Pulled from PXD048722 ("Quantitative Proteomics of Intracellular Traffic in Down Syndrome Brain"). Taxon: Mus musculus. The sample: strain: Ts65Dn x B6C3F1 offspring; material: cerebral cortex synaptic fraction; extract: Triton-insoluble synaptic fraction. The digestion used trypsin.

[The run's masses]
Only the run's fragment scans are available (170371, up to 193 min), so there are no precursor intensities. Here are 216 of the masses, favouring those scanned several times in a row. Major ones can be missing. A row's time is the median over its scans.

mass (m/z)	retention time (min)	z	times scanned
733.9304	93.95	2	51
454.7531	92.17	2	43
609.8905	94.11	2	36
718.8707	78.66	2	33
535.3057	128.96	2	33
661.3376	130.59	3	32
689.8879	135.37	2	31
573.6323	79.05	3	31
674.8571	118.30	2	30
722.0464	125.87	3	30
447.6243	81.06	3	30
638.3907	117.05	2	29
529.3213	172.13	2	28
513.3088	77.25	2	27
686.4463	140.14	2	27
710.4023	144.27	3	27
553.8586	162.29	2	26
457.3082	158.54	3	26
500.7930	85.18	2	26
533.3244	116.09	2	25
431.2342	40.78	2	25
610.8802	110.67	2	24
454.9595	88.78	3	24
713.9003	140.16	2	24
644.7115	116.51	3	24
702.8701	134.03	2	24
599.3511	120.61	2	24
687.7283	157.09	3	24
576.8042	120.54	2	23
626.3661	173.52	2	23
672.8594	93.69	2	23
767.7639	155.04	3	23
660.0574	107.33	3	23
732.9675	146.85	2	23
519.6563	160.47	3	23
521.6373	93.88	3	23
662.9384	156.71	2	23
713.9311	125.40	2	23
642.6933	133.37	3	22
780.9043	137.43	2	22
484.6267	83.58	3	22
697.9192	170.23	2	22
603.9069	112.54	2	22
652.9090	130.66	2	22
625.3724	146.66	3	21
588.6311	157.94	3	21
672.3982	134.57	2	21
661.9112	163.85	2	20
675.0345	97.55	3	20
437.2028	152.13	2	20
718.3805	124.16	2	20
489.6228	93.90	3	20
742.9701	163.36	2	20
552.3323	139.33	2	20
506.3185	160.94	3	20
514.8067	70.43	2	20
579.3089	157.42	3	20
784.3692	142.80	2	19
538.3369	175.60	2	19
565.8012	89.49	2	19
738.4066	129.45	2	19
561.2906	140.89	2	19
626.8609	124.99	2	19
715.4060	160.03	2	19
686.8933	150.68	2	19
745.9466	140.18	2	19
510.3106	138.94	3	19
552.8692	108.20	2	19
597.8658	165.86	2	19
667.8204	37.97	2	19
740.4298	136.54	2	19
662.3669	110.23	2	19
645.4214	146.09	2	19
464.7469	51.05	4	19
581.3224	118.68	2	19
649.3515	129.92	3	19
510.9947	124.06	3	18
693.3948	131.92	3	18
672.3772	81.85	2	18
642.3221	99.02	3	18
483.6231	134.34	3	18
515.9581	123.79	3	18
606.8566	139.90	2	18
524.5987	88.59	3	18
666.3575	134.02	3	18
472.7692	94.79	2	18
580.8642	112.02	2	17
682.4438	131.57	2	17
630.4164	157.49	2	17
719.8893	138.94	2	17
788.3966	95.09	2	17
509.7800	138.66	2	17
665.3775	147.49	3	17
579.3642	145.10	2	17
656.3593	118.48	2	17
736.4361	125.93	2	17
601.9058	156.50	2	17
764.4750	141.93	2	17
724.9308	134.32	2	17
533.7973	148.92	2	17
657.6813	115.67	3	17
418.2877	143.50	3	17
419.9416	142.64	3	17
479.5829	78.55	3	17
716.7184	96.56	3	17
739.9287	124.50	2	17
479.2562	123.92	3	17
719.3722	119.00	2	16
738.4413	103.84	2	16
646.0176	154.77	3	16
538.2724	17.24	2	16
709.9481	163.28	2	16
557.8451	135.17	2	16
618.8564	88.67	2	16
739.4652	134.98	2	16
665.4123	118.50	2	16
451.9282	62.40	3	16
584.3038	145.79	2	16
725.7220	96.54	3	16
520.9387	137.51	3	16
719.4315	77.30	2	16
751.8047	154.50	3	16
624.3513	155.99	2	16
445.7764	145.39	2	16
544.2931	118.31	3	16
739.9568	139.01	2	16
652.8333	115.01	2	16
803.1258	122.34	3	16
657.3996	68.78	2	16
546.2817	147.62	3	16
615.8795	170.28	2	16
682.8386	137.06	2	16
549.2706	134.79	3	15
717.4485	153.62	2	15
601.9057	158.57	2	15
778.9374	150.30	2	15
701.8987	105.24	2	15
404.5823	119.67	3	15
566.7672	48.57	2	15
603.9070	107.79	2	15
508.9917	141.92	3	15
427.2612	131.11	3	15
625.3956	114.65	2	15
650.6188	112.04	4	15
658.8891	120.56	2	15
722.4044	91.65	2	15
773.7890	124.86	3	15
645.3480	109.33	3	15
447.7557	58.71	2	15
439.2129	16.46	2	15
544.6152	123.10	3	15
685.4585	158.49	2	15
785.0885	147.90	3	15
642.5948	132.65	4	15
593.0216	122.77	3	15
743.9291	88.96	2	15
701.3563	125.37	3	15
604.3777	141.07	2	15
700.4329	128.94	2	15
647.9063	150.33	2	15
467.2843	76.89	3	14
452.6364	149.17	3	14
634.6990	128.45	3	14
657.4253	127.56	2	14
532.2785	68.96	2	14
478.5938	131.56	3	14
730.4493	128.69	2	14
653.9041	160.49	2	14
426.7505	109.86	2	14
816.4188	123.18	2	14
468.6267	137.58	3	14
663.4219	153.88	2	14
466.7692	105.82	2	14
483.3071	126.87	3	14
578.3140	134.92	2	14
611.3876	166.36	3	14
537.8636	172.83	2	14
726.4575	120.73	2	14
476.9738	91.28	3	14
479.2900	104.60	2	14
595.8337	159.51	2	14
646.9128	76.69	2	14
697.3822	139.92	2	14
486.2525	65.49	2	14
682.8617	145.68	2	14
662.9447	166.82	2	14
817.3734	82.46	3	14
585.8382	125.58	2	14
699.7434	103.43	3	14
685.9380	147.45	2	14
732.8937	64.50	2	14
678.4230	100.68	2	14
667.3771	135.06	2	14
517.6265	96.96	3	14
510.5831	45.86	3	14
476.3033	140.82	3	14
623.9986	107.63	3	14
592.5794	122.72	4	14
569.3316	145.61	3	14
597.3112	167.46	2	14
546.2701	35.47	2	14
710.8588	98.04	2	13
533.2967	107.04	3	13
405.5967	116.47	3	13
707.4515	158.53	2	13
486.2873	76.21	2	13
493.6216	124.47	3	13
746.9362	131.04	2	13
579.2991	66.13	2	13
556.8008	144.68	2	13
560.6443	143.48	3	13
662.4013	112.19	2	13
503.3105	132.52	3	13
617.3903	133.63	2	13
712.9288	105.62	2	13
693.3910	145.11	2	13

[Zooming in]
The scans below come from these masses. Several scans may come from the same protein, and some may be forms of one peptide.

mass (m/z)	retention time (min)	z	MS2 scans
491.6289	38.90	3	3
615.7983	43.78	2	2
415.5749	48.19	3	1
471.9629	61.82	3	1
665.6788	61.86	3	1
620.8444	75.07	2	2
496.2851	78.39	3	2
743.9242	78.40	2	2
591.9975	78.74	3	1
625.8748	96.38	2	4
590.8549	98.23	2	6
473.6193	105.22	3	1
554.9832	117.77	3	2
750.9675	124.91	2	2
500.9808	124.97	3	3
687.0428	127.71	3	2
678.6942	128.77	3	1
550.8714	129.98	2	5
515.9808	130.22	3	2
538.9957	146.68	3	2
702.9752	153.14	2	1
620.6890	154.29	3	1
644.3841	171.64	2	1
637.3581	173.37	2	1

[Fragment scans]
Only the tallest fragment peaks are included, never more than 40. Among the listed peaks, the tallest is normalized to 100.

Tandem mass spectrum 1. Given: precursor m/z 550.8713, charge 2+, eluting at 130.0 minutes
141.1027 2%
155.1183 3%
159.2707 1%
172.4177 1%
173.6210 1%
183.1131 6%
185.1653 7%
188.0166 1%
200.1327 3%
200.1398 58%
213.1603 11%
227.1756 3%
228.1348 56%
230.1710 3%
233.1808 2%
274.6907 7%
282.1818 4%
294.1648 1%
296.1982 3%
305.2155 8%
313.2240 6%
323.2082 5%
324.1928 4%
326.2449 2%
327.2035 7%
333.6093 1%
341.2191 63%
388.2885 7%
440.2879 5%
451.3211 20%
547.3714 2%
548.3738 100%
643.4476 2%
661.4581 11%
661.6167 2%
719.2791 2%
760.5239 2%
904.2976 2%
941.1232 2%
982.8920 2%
Putative IDs:
1. NLIVIPK(tmtpro)	98%
From: 1,5-anhydro-D-fructose reductase (Akr1e2, Q9DCT1)
Peaks accounted for: internal-IV-CO at 185.1653, a2+ at 200.1398, internal-IV at 213.1603, internal-LI at 227.1756, b2+ at 228.1348, intact tag at 305.2155, a3+ at 313.2240, b3-H2O+ at 323.2082, b3-NH3+ at 324.1928, internal-LIV at 326.2449, b3+ at 341.2191, b4+ at 440.2879, y1+ at 451.3211, y2+ at 548.3738, y3-H2O+ at 643.4476, y3+ at 661.4581, y4+ at 760.5239

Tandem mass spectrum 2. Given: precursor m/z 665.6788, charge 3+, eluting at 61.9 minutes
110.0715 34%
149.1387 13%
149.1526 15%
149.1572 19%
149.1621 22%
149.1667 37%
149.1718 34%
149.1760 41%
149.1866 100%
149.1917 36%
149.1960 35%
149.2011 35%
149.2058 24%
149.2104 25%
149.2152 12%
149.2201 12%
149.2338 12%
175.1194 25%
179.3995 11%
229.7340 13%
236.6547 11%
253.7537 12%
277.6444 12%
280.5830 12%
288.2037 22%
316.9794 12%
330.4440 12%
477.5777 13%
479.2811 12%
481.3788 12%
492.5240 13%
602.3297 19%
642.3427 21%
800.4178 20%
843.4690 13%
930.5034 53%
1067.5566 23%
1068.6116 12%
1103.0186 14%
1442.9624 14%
Putative IDs:
1. (tmtpro)-SSYASQHSQLGQELR	99%
From: Plakophilin-4 (Pkp4, Q68FH0)
Peaks accounted for: immonium H at 110.0715, y1+ at 175.1194, y2+ at 288.2037, b2+ at 479.2811, y5+ at 602.3297, b3+ at 642.3427, b5+ at 800.4178, y7+ at 843.4690, y8+ at 930.5034, y9+ at 1067.5566

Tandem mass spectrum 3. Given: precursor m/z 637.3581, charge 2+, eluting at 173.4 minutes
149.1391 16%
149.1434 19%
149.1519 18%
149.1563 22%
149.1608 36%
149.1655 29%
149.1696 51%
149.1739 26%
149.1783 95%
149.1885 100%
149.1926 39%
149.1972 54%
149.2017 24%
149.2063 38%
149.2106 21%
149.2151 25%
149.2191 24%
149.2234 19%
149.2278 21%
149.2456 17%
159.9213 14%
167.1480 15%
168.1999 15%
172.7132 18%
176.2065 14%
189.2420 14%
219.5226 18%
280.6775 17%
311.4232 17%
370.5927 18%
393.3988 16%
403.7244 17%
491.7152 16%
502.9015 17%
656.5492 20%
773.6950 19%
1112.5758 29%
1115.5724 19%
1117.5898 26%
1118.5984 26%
Putative IDs: no confident match

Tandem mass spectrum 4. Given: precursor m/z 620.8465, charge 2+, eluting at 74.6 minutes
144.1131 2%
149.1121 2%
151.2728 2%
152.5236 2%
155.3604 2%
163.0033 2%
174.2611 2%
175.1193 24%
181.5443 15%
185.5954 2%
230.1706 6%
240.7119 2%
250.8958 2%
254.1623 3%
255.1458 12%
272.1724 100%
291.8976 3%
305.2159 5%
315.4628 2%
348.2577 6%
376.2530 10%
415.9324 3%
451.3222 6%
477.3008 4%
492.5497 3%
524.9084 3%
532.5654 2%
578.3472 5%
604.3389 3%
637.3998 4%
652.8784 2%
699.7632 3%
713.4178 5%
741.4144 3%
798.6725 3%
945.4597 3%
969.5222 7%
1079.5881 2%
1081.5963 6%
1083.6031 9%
Putative IDs:
1. (tmtpro)-ATTYIDPR	98%
From: E3 ubiquitin-protein ligase Itchy (Itch, Q8C863)
Peaks accounted for: y1+ at 175.1193, y2-H2O+ at 254.1623, y2-NH3+ at 255.1458, y2+ at 272.1724, intact tag at 305.2159, a1+ at 348.2577, b1+ at 376.2530, b2+ at 477.3008, b3+ at 578.3472, a4+ at 713.4178, b4+ at 741.4144, b6+ at 969.5222

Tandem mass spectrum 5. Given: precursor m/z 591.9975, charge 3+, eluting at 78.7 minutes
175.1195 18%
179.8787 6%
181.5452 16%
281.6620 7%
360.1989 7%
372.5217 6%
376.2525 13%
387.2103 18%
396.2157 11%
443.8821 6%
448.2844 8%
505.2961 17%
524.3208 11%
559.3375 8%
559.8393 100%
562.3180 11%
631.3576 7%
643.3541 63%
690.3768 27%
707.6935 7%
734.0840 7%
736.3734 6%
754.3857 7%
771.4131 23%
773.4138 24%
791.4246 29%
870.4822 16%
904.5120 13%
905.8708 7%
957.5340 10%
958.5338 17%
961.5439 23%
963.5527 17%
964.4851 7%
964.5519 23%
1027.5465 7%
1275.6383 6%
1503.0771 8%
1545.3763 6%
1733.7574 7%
Putative IDs:
1. (tmtpro)-AEGQTLVQPSVANR	99%
From: Plakophilin-4 (Pkp4, Q68FH0)
Peaks accounted for: y1+ at 175.1195, y3+ at 360.1989, b1+ at 376.2525, b2+ at 505.2961, b3+ at 562.3180, y6+ at 643.3541, b4+ at 690.3768, y7-NH3+ at 754.3857, y7+ at 771.4131, b5-H2O+ at 773.4138, b5+ at 791.4246, y8+ at 870.4822, b6+ at 904.5120

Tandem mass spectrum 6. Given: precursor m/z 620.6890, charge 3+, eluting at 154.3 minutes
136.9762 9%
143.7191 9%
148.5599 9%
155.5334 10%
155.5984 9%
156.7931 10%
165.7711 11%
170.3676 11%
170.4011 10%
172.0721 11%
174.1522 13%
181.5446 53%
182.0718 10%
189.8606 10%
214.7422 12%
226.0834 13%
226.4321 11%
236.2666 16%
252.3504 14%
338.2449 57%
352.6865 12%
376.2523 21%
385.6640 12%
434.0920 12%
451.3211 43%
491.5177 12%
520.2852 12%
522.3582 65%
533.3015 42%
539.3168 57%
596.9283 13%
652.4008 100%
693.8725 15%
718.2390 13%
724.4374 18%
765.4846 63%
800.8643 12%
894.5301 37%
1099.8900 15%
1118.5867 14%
Putative IDs:
1. (tmtpro)-AYLLENGACVAK(tmtpro)	99%
From: Regulating synaptic membrane exocytosis protein 3 (Rims3, Q80U57)
Peaks accounted for: internal-NG at 172.0721, b1+ at 376.2523, y1+ at 451.3211, y2+ at 522.3582, b2+ at 539.3168, b3+ at 652.4008, y4+ at 724.4374, b4+ at 765.4846, b5+ at 894.5301

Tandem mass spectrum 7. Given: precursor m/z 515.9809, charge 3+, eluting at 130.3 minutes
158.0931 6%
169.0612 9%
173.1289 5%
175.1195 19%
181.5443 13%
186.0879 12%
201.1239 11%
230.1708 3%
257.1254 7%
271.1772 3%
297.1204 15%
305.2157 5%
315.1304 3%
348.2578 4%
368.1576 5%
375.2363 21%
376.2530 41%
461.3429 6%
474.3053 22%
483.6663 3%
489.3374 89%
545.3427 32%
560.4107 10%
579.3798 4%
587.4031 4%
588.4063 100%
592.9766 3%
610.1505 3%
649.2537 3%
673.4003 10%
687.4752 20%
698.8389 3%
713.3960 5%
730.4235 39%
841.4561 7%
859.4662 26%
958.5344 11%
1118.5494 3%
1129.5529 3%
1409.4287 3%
Putative IDs:
1. (tmtpro)-ALVVEGQAVSLR	99%
From: Leucine-rich repeat and fibronectin type III domain-containing protein 1 (Lrfn1, Q2WF71)
Peaks accounted for: y1-NH3+ at 158.0931, internal-SL-CO at 173.1289, y1+ at 175.1195, internal-GQ at 186.0879, internal-SL at 201.1239, internal-GQA at 257.1254, y2-NH3+ at 271.1772, internal-EGQ-H2O at 297.1204, intact tag at 305.2157, internal-EGQ at 315.1304, a1+ at 348.2578, y3+ at 375.2363, b1+ at 376.2530, a2+ at 461.3429, y4+ at 474.3053, b2+ at 489.3374, y5+ at 545.3427, a3+ at 560.4107, b3+ at 588.4063, y6+ at 673.4003, b4+ at 687.4752, y7-NH3+ at 713.3960, y7+ at 730.4235, y8-H2O+ at 841.4561, y8+ at 859.4662, y9+ at 958.5344

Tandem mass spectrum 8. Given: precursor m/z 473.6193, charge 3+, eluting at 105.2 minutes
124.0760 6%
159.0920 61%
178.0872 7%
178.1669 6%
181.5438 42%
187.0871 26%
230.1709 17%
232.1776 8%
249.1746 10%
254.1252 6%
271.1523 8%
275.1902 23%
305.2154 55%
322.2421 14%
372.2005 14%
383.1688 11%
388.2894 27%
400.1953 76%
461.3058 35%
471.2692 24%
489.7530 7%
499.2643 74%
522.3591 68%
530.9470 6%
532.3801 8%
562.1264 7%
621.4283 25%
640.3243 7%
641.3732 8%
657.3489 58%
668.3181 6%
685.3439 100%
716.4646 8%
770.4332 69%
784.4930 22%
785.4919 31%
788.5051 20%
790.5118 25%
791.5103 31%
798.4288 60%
Putative IDs:
1. RNEVWLVK(tmtpro)A	99%
From: Heme-binding protein 1 (Hebp1, Q9R257)
Peaks accounted for: immonium W at 159.0920, b2-NH3+ at 254.1252, b2+ at 271.1523, intact tag at 305.2154, a3+ at 372.2005, b3-NH3+ at 383.1688, b3+ at 400.1953, a4+ at 471.2692, b4+ at 499.2643, y2+ at 522.3591, internal-VK(tmtpro) at 532.3801, y3+ at 621.4283, a5+ at 657.3489, b5-NH3+ at 668.3181, b5+ at 685.3439, a6+ at 770.4332, b6+ at 798.4288

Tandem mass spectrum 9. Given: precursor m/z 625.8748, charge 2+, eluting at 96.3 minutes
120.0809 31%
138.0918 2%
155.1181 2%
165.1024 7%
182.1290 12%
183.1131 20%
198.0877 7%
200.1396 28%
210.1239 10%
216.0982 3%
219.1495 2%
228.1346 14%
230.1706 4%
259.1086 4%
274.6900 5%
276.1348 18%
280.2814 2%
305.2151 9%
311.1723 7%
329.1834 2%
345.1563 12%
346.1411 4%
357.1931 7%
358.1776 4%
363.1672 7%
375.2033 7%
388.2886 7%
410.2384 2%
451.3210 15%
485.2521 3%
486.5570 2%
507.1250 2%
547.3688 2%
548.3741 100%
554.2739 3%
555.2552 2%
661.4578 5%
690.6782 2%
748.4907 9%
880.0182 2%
Putative IDs: unassigned

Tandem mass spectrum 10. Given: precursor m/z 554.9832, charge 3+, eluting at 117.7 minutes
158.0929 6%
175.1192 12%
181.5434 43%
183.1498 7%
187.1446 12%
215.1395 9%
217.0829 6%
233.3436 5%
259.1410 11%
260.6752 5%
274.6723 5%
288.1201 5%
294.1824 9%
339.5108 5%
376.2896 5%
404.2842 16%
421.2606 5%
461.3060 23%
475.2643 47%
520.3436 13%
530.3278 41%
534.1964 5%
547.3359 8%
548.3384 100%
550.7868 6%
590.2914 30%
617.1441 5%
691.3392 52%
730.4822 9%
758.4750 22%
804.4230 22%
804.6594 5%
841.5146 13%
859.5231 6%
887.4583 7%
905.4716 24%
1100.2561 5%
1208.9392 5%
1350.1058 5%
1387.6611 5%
Putative IDs:
1. (tmtpro)-VGSPLTLTDAQTR	99%
From: Plakophilin-4 (Pkp4, Q68FH0)
Peaks accounted for: y1-NH3+ at 158.0929, y1+ at 175.1192, internal-LT-CO at 187.1446, internal-LT at 215.1395, internal-TD at 217.0829, y2-NH3+ at 259.1410, internal-TDA at 288.1201, a1+ at 376.2896, b1+ at 404.2842, b2+ at 461.3060, y4+ at 475.2643, a3+ at 520.3436, b3-H2O+ at 530.3278, b3+ at 548.3384, y5+ at 590.2914, y6+ at 691.3392, a5+ at 730.4822, b5+ at 758.4750, y7+ at 804.4230, b6-H2O+ at 841.5146, b6+ at 859.5231, y8-H2O+ at 887.4583, y8+ at 905.4716

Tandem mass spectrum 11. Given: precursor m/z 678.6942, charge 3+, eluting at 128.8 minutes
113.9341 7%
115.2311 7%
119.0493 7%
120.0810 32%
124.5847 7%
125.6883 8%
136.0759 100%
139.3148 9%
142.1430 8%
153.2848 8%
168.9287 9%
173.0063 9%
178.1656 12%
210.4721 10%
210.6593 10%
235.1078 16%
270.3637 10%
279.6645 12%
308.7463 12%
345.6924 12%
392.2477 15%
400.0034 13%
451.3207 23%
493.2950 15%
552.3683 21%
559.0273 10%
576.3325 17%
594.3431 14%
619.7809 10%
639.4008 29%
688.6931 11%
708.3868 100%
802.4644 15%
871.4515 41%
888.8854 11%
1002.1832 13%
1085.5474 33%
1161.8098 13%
Putative IDs:
1. (tmtpro)-STTNYVDFYSTK(tmtpro)	99%
From: Plakophilin-4 (Pkp4, Q68FH0)
Peaks accounted for: immonium F at 120.0810, immonium Y at 136.0759, b1+ at 392.2477, y1+ at 451.3207, b2+ at 493.2950, y2+ at 552.3683, b3-H2O+ at 576.3325, b3+ at 594.3431, y3+ at 639.4008, b4+ at 708.3868, y4+ at 802.4644, b5+ at 871.4515, b7+ at 1085.5474

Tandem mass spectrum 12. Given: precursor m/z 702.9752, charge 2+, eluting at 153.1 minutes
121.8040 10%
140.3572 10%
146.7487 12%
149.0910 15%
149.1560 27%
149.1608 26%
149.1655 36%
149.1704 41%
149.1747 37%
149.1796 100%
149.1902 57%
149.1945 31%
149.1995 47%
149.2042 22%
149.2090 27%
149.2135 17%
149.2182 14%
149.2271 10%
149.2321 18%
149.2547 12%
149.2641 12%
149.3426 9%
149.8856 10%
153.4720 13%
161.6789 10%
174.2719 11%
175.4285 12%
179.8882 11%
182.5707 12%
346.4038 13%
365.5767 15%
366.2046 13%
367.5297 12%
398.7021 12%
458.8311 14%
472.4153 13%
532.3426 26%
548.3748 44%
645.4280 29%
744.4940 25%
Compared with scan 1, the neutral mass is about 304.21 Da heavier. Shared peaks include that scan's y2+. Shifted by that mass: that scan's b2+ to 532.3426, b3+ to 645.4280, b4+ to 744.4940.
Putative IDs:
1. (tmtpro)-NLIVIPK(tmtpro)	90%
From: 1,5-anhydro-D-fructose reductase (Akr1e2, Q9DCT1)
Peaks accounted for: b2+ at 532.3426, y2+ at 548.3748, b3+ at 645.4280, b4+ at 744.4940

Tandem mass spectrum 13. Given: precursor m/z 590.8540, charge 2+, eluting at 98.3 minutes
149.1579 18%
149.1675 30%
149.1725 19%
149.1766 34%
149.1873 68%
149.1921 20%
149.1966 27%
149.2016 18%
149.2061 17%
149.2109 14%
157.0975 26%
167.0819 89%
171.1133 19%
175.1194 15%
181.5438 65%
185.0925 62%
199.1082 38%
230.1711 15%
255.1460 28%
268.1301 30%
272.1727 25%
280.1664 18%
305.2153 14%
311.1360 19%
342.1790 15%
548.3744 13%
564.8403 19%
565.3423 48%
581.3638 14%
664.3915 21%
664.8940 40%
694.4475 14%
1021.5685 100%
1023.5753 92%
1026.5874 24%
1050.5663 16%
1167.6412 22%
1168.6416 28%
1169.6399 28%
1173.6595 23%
Putative IDs:
1. (tmtpro)-LYLQSPR	90%
From: Plakophilin-4 (Pkp4, Q68FH0)
Peaks accounted for: y1+ at 175.1194, y2-NH3+ at 255.1460, y2+ at 272.1727, intact tag at 305.2153, y3-NH3+ at 342.1790, b2+ at 581.3638, b3+ at 694.4475

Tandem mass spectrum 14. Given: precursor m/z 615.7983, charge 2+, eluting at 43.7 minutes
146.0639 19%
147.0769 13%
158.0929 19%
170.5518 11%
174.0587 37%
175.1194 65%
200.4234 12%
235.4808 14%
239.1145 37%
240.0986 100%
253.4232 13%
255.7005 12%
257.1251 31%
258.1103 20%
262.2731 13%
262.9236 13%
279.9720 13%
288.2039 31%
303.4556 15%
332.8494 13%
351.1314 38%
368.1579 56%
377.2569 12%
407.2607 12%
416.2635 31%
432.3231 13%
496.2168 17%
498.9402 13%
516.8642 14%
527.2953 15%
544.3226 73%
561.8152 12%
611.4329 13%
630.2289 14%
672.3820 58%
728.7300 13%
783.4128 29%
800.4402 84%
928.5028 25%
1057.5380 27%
Putative IDs:
1. (ac)-MEQQQQQLR	99%
From: Mitochondrial import inner membrane translocase subunit Tim10 B (Timm10b, Q9WV96)
Peaks accounted for: a1+ at 146.0639, y1-NH3+ at 158.0929, b1+ at 174.0587, y1+ at 175.1194, internal-EQ-H2O at 240.0986, internal-QQ at 257.1251, internal-EQ at 258.1103, y2+ at 288.2039, y3+ at 416.2635, y4-NH3+ at 527.2953, y4+ at 544.3226, y5+ at 672.3820, y6-NH3+ at 783.4128, y6+ at 800.4402, y7+ at 928.5028, y8+ at 1057.5380

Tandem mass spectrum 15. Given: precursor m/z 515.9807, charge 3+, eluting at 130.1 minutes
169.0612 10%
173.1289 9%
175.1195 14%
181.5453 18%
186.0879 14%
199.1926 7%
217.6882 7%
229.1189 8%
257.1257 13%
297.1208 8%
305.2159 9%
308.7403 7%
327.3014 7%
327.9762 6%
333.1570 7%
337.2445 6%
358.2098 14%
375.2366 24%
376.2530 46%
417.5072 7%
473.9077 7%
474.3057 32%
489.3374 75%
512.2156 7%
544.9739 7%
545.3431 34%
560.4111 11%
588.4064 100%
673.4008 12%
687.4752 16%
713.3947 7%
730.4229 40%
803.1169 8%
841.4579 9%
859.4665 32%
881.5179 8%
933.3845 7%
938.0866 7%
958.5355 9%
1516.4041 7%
Same precursor as scan 7 and at about the same time. Shared peaks include scan 7's y1+, y3+, y4+, y5+, y6+, y7+, y8+ and y9+.
Putative IDs:
1. (tmtpro)-ALVVEGQAVSLR	99%
From: Leucine-rich repeat and fibronectin type III domain-containing protein 1 (Lrfn1, Q2WF71)
Peaks accounted for: y1+ at 175.1195, internal-GQ at 186.0879, internal-VE at 229.1189, internal-GQA at 257.1257, intact tag at 305.2159, y3-NH3+ at 358.2098, y3+ at 375.2366, b1+ at 376.2530, y4+ at 474.3057, b2+ at 489.3374, y5+ at 545.3431, a3+ at 560.4111, b3+ at 588.4064, y6+ at 673.4008, b4+ at 687.4752, y7-NH3+ at 713.3947, y7+ at 730.4229, y8-H2O+ at 841.4579, y8+ at 859.4665, y9+ at 958.5355

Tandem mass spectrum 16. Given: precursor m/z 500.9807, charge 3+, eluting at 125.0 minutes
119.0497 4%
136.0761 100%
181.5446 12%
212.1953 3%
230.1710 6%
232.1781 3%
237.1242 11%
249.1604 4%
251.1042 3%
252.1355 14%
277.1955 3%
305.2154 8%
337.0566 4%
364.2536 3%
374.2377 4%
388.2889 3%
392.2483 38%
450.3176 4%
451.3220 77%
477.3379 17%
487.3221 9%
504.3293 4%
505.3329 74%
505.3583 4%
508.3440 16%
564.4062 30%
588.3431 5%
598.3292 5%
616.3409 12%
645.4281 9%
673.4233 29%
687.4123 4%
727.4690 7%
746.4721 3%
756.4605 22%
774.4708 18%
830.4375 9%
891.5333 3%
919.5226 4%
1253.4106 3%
Putative IDs:
1. (tmtpro)-SLPATYIK(tmtpro)	99%
From: Regulating synaptic membrane exocytosis protein 3 (Rims3, Q80U57)
Peaks accounted for: immonium Y at 136.0761, intact tag at 305.2154, a1+ at 364.2536, b1+ at 392.2483, y1+ at 451.3220, a2+ at 477.3379, b2-H2O+ at 487.3221, b2+ at 505.3329, y2+ at 564.4062, a4+ at 645.4281, b4+ at 673.4233, y3+ at 727.4690, a5+ at 746.4721, b5-H2O+ at 756.4605, b5+ at 774.4708, b6-H2O+ at 919.5226

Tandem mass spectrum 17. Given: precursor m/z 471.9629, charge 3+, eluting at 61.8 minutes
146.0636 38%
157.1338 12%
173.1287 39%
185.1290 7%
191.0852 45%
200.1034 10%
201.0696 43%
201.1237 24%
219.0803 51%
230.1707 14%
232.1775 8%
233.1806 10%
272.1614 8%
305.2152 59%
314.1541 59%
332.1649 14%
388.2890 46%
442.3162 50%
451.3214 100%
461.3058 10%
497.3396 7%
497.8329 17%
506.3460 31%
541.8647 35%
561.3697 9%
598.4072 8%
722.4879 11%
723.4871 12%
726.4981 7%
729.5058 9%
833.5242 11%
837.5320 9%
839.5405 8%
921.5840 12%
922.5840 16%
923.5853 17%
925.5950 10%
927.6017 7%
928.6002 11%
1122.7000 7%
Putative IDs:
1. MSLAQK(tmtpro)K(tmtpro)	99%
From: Large ribosomal subunit protein uL18 (Rpl5, P47962)
Peaks accounted for: internal-LA-CO at 157.1338, internal-SL-CO at 173.1287, internal-LA at 185.1290, a2+ at 191.0852, internal-AQ at 200.1034, b2-H2O+ at 201.0696, internal-SL at 201.1237, b2+ at 219.0803, internal-SLA at 272.1614, intact tag at 305.2152, b3-H2O+ at 314.1541, b3+ at 332.1649, y2++ at 442.3162, y1+ at 451.3214, y3-NH3++ at 497.8329, y3++ at 506.3460, y4++ at 541.8647, internal-QK(tmtpro) at 561.3697, y5++ at 598.4072

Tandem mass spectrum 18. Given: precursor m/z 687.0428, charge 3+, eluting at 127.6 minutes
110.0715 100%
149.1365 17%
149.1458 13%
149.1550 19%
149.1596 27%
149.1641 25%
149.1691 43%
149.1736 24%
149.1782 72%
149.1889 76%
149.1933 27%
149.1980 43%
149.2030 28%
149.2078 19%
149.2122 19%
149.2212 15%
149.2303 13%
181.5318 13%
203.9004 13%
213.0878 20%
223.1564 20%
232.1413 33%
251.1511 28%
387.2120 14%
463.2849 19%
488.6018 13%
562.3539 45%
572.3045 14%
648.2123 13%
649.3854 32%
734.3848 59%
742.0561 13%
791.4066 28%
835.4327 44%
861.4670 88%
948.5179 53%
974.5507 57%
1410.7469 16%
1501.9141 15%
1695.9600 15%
Putative IDs:
1. (tmtpro)-SAVSPDLHITPIYEGR	99%
From: Plakophilin-4 (Pkp4, Q68FH0)
Peaks accounted for: immonium H at 110.0715, internal-PD at 213.0878, internal-LH-CO at 223.1564, y2+ at 232.1413, internal-LH at 251.1511, b2+ at 463.2849, b3+ at 562.3539, b4+ at 649.3854, y6+ at 734.3848, y7+ at 835.4327, b6+ at 861.4670, y8+ at 948.5179, b7+ at 974.5507, y12+ at 1410.7469

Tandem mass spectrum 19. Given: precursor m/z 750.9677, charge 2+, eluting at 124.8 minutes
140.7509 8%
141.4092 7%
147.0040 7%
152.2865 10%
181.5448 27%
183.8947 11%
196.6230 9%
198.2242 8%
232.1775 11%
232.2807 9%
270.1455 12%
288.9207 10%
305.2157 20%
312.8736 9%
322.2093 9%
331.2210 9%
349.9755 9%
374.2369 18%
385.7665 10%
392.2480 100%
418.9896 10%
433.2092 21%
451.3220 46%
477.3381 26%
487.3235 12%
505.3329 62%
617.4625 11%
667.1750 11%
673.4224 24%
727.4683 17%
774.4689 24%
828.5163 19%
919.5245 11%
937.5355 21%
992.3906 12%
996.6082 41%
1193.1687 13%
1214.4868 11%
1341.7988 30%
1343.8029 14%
Same neutral mass as scan 16, at another charge and at about the same time. The peaks in common include that scan's b1+, b2+, b4+, b5+, y1+ and y3+.
Putative IDs:
1. (tmtpro)-SLPATYIK(tmtpro)	99%
From: Regulating synaptic membrane exocytosis protein 3 (Rims3, Q80U57)
Peaks accounted for: internal-PAT at 270.1455, intact tag at 305.2157, b1+ at 392.2480, internal-PATY at 433.2092, y1+ at 451.3220, a2+ at 477.3381, b2-H2O+ at 487.3235, b2+ at 505.3329, b4+ at 673.4224, y3+ at 727.4683, b5+ at 774.4689, y4+ at 828.5163, b6-H2O+ at 919.5245, b6+ at 937.5355, y6+ at 996.6082

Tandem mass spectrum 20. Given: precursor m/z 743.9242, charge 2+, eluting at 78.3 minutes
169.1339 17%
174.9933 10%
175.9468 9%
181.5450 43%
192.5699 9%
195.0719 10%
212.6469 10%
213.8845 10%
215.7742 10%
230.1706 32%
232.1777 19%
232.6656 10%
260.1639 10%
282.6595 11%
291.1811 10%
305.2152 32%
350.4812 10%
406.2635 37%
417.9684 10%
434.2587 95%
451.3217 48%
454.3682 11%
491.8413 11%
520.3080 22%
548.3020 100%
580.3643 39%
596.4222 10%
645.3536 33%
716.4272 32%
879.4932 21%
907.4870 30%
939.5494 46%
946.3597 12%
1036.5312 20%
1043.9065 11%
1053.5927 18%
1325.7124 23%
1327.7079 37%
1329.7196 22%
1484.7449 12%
Putative IDs:
1. (tmtpro)-ENPVYEK(tmtpro)	90%
From: Large ribosomal subunit protein uL18 (Rpl5, P47962)
Peaks accounted for: intact tag at 305.2152, a1+ at 406.2635, b1+ at 434.2587, y1+ at 451.3217, a2+ at 520.3080, b2+ at 548.3020, y2+ at 580.3643, b3+ at 645.3536, a5+ at 879.4932, b5+ at 907.4870, y5+ at 939.5494, b6+ at 1036.5312, y6+ at 1053.5927

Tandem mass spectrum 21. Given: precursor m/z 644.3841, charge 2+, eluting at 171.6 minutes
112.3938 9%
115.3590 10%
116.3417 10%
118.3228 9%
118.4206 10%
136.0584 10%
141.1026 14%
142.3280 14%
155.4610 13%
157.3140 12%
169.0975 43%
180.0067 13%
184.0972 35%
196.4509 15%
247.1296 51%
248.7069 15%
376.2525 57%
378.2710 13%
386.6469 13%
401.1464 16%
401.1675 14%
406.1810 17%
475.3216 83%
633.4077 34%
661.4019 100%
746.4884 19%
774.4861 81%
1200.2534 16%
Putative IDs: none found

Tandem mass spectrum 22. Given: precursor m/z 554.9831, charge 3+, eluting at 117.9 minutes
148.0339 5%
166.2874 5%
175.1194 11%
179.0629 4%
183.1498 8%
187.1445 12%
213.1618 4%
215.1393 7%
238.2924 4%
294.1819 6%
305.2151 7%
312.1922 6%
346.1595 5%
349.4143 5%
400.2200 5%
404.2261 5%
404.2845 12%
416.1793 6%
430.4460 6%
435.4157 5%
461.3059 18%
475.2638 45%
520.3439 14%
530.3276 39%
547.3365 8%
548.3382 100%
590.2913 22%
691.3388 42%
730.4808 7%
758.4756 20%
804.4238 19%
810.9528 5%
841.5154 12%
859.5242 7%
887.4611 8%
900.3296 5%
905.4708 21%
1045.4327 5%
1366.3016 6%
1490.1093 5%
The same precursor as scan 10 and at about the same time. The peaks in common include scan 10's b5+, b6+, y1+, y4+, y5+, y6+, y7+ and y8+.
Putative IDs:
1. (tmtpro)-VGSPLTLTDAQTR	99%
From: Plakophilin-4 (Pkp4, Q68FH0)
Peaks accounted for: y1+ at 175.1194, internal-LT-CO at 187.1445, internal-LT at 215.1393, internal-PLT-H2O at 294.1819, intact tag at 305.2151, internal-PLT at 312.1922, y3+ at 404.2261, b1+ at 404.2845, internal-TDAQ at 416.1793, b2+ at 461.3059, y4+ at 475.2638, a3+ at 520.3439, b3-H2O+ at 530.3276, b3+ at 548.3382, y5+ at 590.2913, y6+ at 691.3388, a5+ at 730.4808, b5+ at 758.4756, y7+ at 804.4238, b6-H2O+ at 841.5154, b6+ at 859.5242, y8-H2O+ at 887.4611, y8+ at 905.4708

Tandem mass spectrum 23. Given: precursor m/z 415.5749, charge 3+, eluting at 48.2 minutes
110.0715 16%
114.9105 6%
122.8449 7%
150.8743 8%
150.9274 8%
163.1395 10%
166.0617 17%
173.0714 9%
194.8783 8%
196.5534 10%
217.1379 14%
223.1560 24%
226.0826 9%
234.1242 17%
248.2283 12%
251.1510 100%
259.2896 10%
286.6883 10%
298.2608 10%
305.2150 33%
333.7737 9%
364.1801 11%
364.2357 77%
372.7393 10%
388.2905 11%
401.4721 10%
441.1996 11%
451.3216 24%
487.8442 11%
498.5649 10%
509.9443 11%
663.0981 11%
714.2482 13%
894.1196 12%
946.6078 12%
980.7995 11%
Putative IDs: not identified

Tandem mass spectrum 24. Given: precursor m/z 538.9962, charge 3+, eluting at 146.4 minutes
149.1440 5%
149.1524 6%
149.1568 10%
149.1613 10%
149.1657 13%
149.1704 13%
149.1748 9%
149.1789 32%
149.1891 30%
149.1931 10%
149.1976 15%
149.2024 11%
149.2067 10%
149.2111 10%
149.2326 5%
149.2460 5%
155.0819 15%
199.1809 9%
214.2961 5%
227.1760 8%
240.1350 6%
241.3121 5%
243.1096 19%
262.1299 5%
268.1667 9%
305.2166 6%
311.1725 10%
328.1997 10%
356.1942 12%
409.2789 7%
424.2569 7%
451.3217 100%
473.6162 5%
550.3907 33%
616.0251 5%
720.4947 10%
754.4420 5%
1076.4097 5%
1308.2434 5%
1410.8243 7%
Putative IDs:
1. AGNILLSEPGLVK(tmtpro)	99%
From: Serine/threonine-protein kinase TAO2 (Taok2, Q6ZQ29)
Peaks accounted for: b3+ at 243.1096, internal-PGL at 268.1667, intact tag at 305.2166, a4+ at 328.1997, b4+ at 356.1942, y5++ at 409.2789, y1+ at 451.3217, y2+ at 550.3907, y4+ at 720.4947

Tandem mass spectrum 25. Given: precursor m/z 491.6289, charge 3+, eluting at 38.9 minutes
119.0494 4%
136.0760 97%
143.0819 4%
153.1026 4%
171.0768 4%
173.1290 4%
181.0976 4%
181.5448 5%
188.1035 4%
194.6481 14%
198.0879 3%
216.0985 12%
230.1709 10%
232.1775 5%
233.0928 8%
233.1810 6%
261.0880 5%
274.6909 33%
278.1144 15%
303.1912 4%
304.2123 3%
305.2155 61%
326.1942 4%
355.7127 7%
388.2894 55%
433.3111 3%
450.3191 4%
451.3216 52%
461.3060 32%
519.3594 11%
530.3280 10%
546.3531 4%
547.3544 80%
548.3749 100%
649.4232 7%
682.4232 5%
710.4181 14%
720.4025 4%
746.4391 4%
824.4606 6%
Putative IDs:
1. NK(tmtpro)YNTPK(tmtpro)	95%
From: Large ribosomal subunit protein uL18 (Rpl5, P47962)
Peaks accounted for: immonium Y at 136.0760, internal-NT-CO at 188.1035, internal-NT-H2O at 198.0879, internal-NT at 216.0985, y2++ at 274.6909, internal-YN at 278.1144, intact tag at 305.2155, b3++ at 355.7127, y1-H2O+ at 433.3111, y1+ at 451.3216, a2+ at 519.3594, b2-NH3+ at 530.3280, b2+ at 547.3544, y2+ at 548.3749, y3+ at 649.4232, a3+ at 682.4232, b3+ at 710.4181, y4-NH3+ at 746.4391, b4+ at 824.4606

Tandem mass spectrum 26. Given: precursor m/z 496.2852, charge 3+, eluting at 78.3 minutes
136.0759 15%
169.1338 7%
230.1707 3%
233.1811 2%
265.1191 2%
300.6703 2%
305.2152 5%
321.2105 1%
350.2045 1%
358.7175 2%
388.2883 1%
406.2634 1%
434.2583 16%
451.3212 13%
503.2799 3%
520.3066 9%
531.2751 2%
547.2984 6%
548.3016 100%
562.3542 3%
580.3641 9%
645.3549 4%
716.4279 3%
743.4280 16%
Same neutral mass as scan 20, at another charge and at about the same time. The peaks in common include that scan's b1+, b2+, b3+, y1+ and y2+.
Putative IDs:
1. (tmtpro)-ENPVYEK(tmtpro)	99%
From: Large ribosomal subunit protein uL18 (Rpl5, P47962)
Peaks accounted for: immonium Y at 136.0759, intact tag at 305.2152, a1+ at 406.2634, b1+ at 434.2583, y1+ at 451.3212, a2+ at 520.3066, b2-NH3+ at 531.2751, b2+ at 548.3016, y2-H2O+ at 562.3542, y2+ at 580.3641, b3+ at 645.3549, y3+ at 743.4280

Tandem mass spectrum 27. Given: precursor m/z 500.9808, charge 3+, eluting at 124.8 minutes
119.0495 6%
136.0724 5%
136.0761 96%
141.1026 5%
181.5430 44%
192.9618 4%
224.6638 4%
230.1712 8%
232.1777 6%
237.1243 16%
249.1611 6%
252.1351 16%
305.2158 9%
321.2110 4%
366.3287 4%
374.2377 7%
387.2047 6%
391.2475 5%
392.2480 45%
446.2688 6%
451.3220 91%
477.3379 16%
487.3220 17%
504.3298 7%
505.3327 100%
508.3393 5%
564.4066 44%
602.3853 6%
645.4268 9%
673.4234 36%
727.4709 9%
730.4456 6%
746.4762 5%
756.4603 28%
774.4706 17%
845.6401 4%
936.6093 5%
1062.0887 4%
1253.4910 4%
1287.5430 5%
Same neutral mass as scan 19, in a different charge state and at about the same time. Shared peaks include scan 19's b1+, b2+, b4+, b5+, y1+ and y3+.
Putative IDs:
1. (tmtpro)-SLPATYIK(tmtpro)	99%
From: Regulating synaptic membrane exocytosis protein 3 (Rims3, Q80U57)
Peaks accounted for: immonium Y at 136.0761, intact tag at 305.2158, b1+ at 392.2480, y1+ at 451.3220, a2+ at 477.3379, b2-H2O+ at 487.3220, b2+ at 505.3327, y2+ at 564.4066, b3+ at 602.3853, a4+ at 645.4268, b4+ at 673.4234, y3+ at 727.4709, a5+ at 746.4762, b5-H2O+ at 756.4603, b5+ at 774.4706

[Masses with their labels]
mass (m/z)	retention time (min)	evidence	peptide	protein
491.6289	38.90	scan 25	NK(tmtpro)YNTPK(tmtpro)	Rpl5
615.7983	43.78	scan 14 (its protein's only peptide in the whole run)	(ac)-MEQQQQQLR	Timm10b (rests on one peptide)
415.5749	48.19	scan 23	unknown	-
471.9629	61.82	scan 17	MSLAQK(tmtpro)K(tmtpro)	Rpl5
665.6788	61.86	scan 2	(tmtpro)-SSYASQHSQLGQELR	Pkp4
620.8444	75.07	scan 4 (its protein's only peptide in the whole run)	(tmtpro)-ATTYIDPR	Itch (rests on one peptide)
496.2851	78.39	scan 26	(tmtpro)-ENPVYEK(tmtpro)	Rpl5
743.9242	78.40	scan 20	(tmtpro)-ENPVYEK(tmtpro)	Rpl5
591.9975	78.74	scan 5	(tmtpro)-AEGQTLVQPSVANR	Pkp4
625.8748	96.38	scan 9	unknown	-
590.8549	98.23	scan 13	(tmtpro)-LYLQSPR	Pkp4
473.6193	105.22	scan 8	RNEVWLVK(tmtpro)A	Hebp1
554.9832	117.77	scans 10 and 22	(tmtpro)-VGSPLTLTDAQTR	Pkp4
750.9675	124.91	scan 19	(tmtpro)-SLPATYIK(tmtpro)	Rims3
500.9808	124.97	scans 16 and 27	(tmtpro)-SLPATYIK(tmtpro)	Rims3
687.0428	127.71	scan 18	(tmtpro)-SAVSPDLHITPIYEGR	Pkp4
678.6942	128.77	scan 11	(tmtpro)-STTNYVDFYSTK(tmtpro)	Pkp4
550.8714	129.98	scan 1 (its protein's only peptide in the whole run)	NLIVIPK(tmtpro)	Akr1e2 (rests on one peptide)
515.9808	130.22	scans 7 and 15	(tmtpro)-ALVVEGQAVSLR	Lrfn1
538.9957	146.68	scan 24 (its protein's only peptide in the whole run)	AGNILLSEPGLVK(tmtpro)	Taok2 (rests on one peptide)
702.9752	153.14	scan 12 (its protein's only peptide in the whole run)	(tmtpro)-NLIVIPK(tmtpro)	Akr1e2 (rests on one peptide)
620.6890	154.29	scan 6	(tmtpro)-AYLLENGACVAK(tmtpro)	Rims3
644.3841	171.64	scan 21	unknown	-
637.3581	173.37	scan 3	unknown	-

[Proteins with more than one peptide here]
- Scans 2, 5, 10, 11, 13, 18 and 22: 6 peptides of Plakophilin-4 (Pkp4, Q68FH0). These scans cover residues 193-206, 311-323, 387-417, 1129-1135 and 1162-1173 of its 1190 residues.
- Scans 6, 16, 19 and 27: 2 peptides of Regulating synaptic membrane exocytosis protein 3 (Rims3, Q80U57). These scans cover residues 188-207 of its 307 residues.
- Scans 17, 20, 25 and 26: 3 peptides of Large ribosomal subunit protein uL18 (Rpl5, P47962). These scans cover residues 42-48, 249-255 and 271-277 of its 297 residues.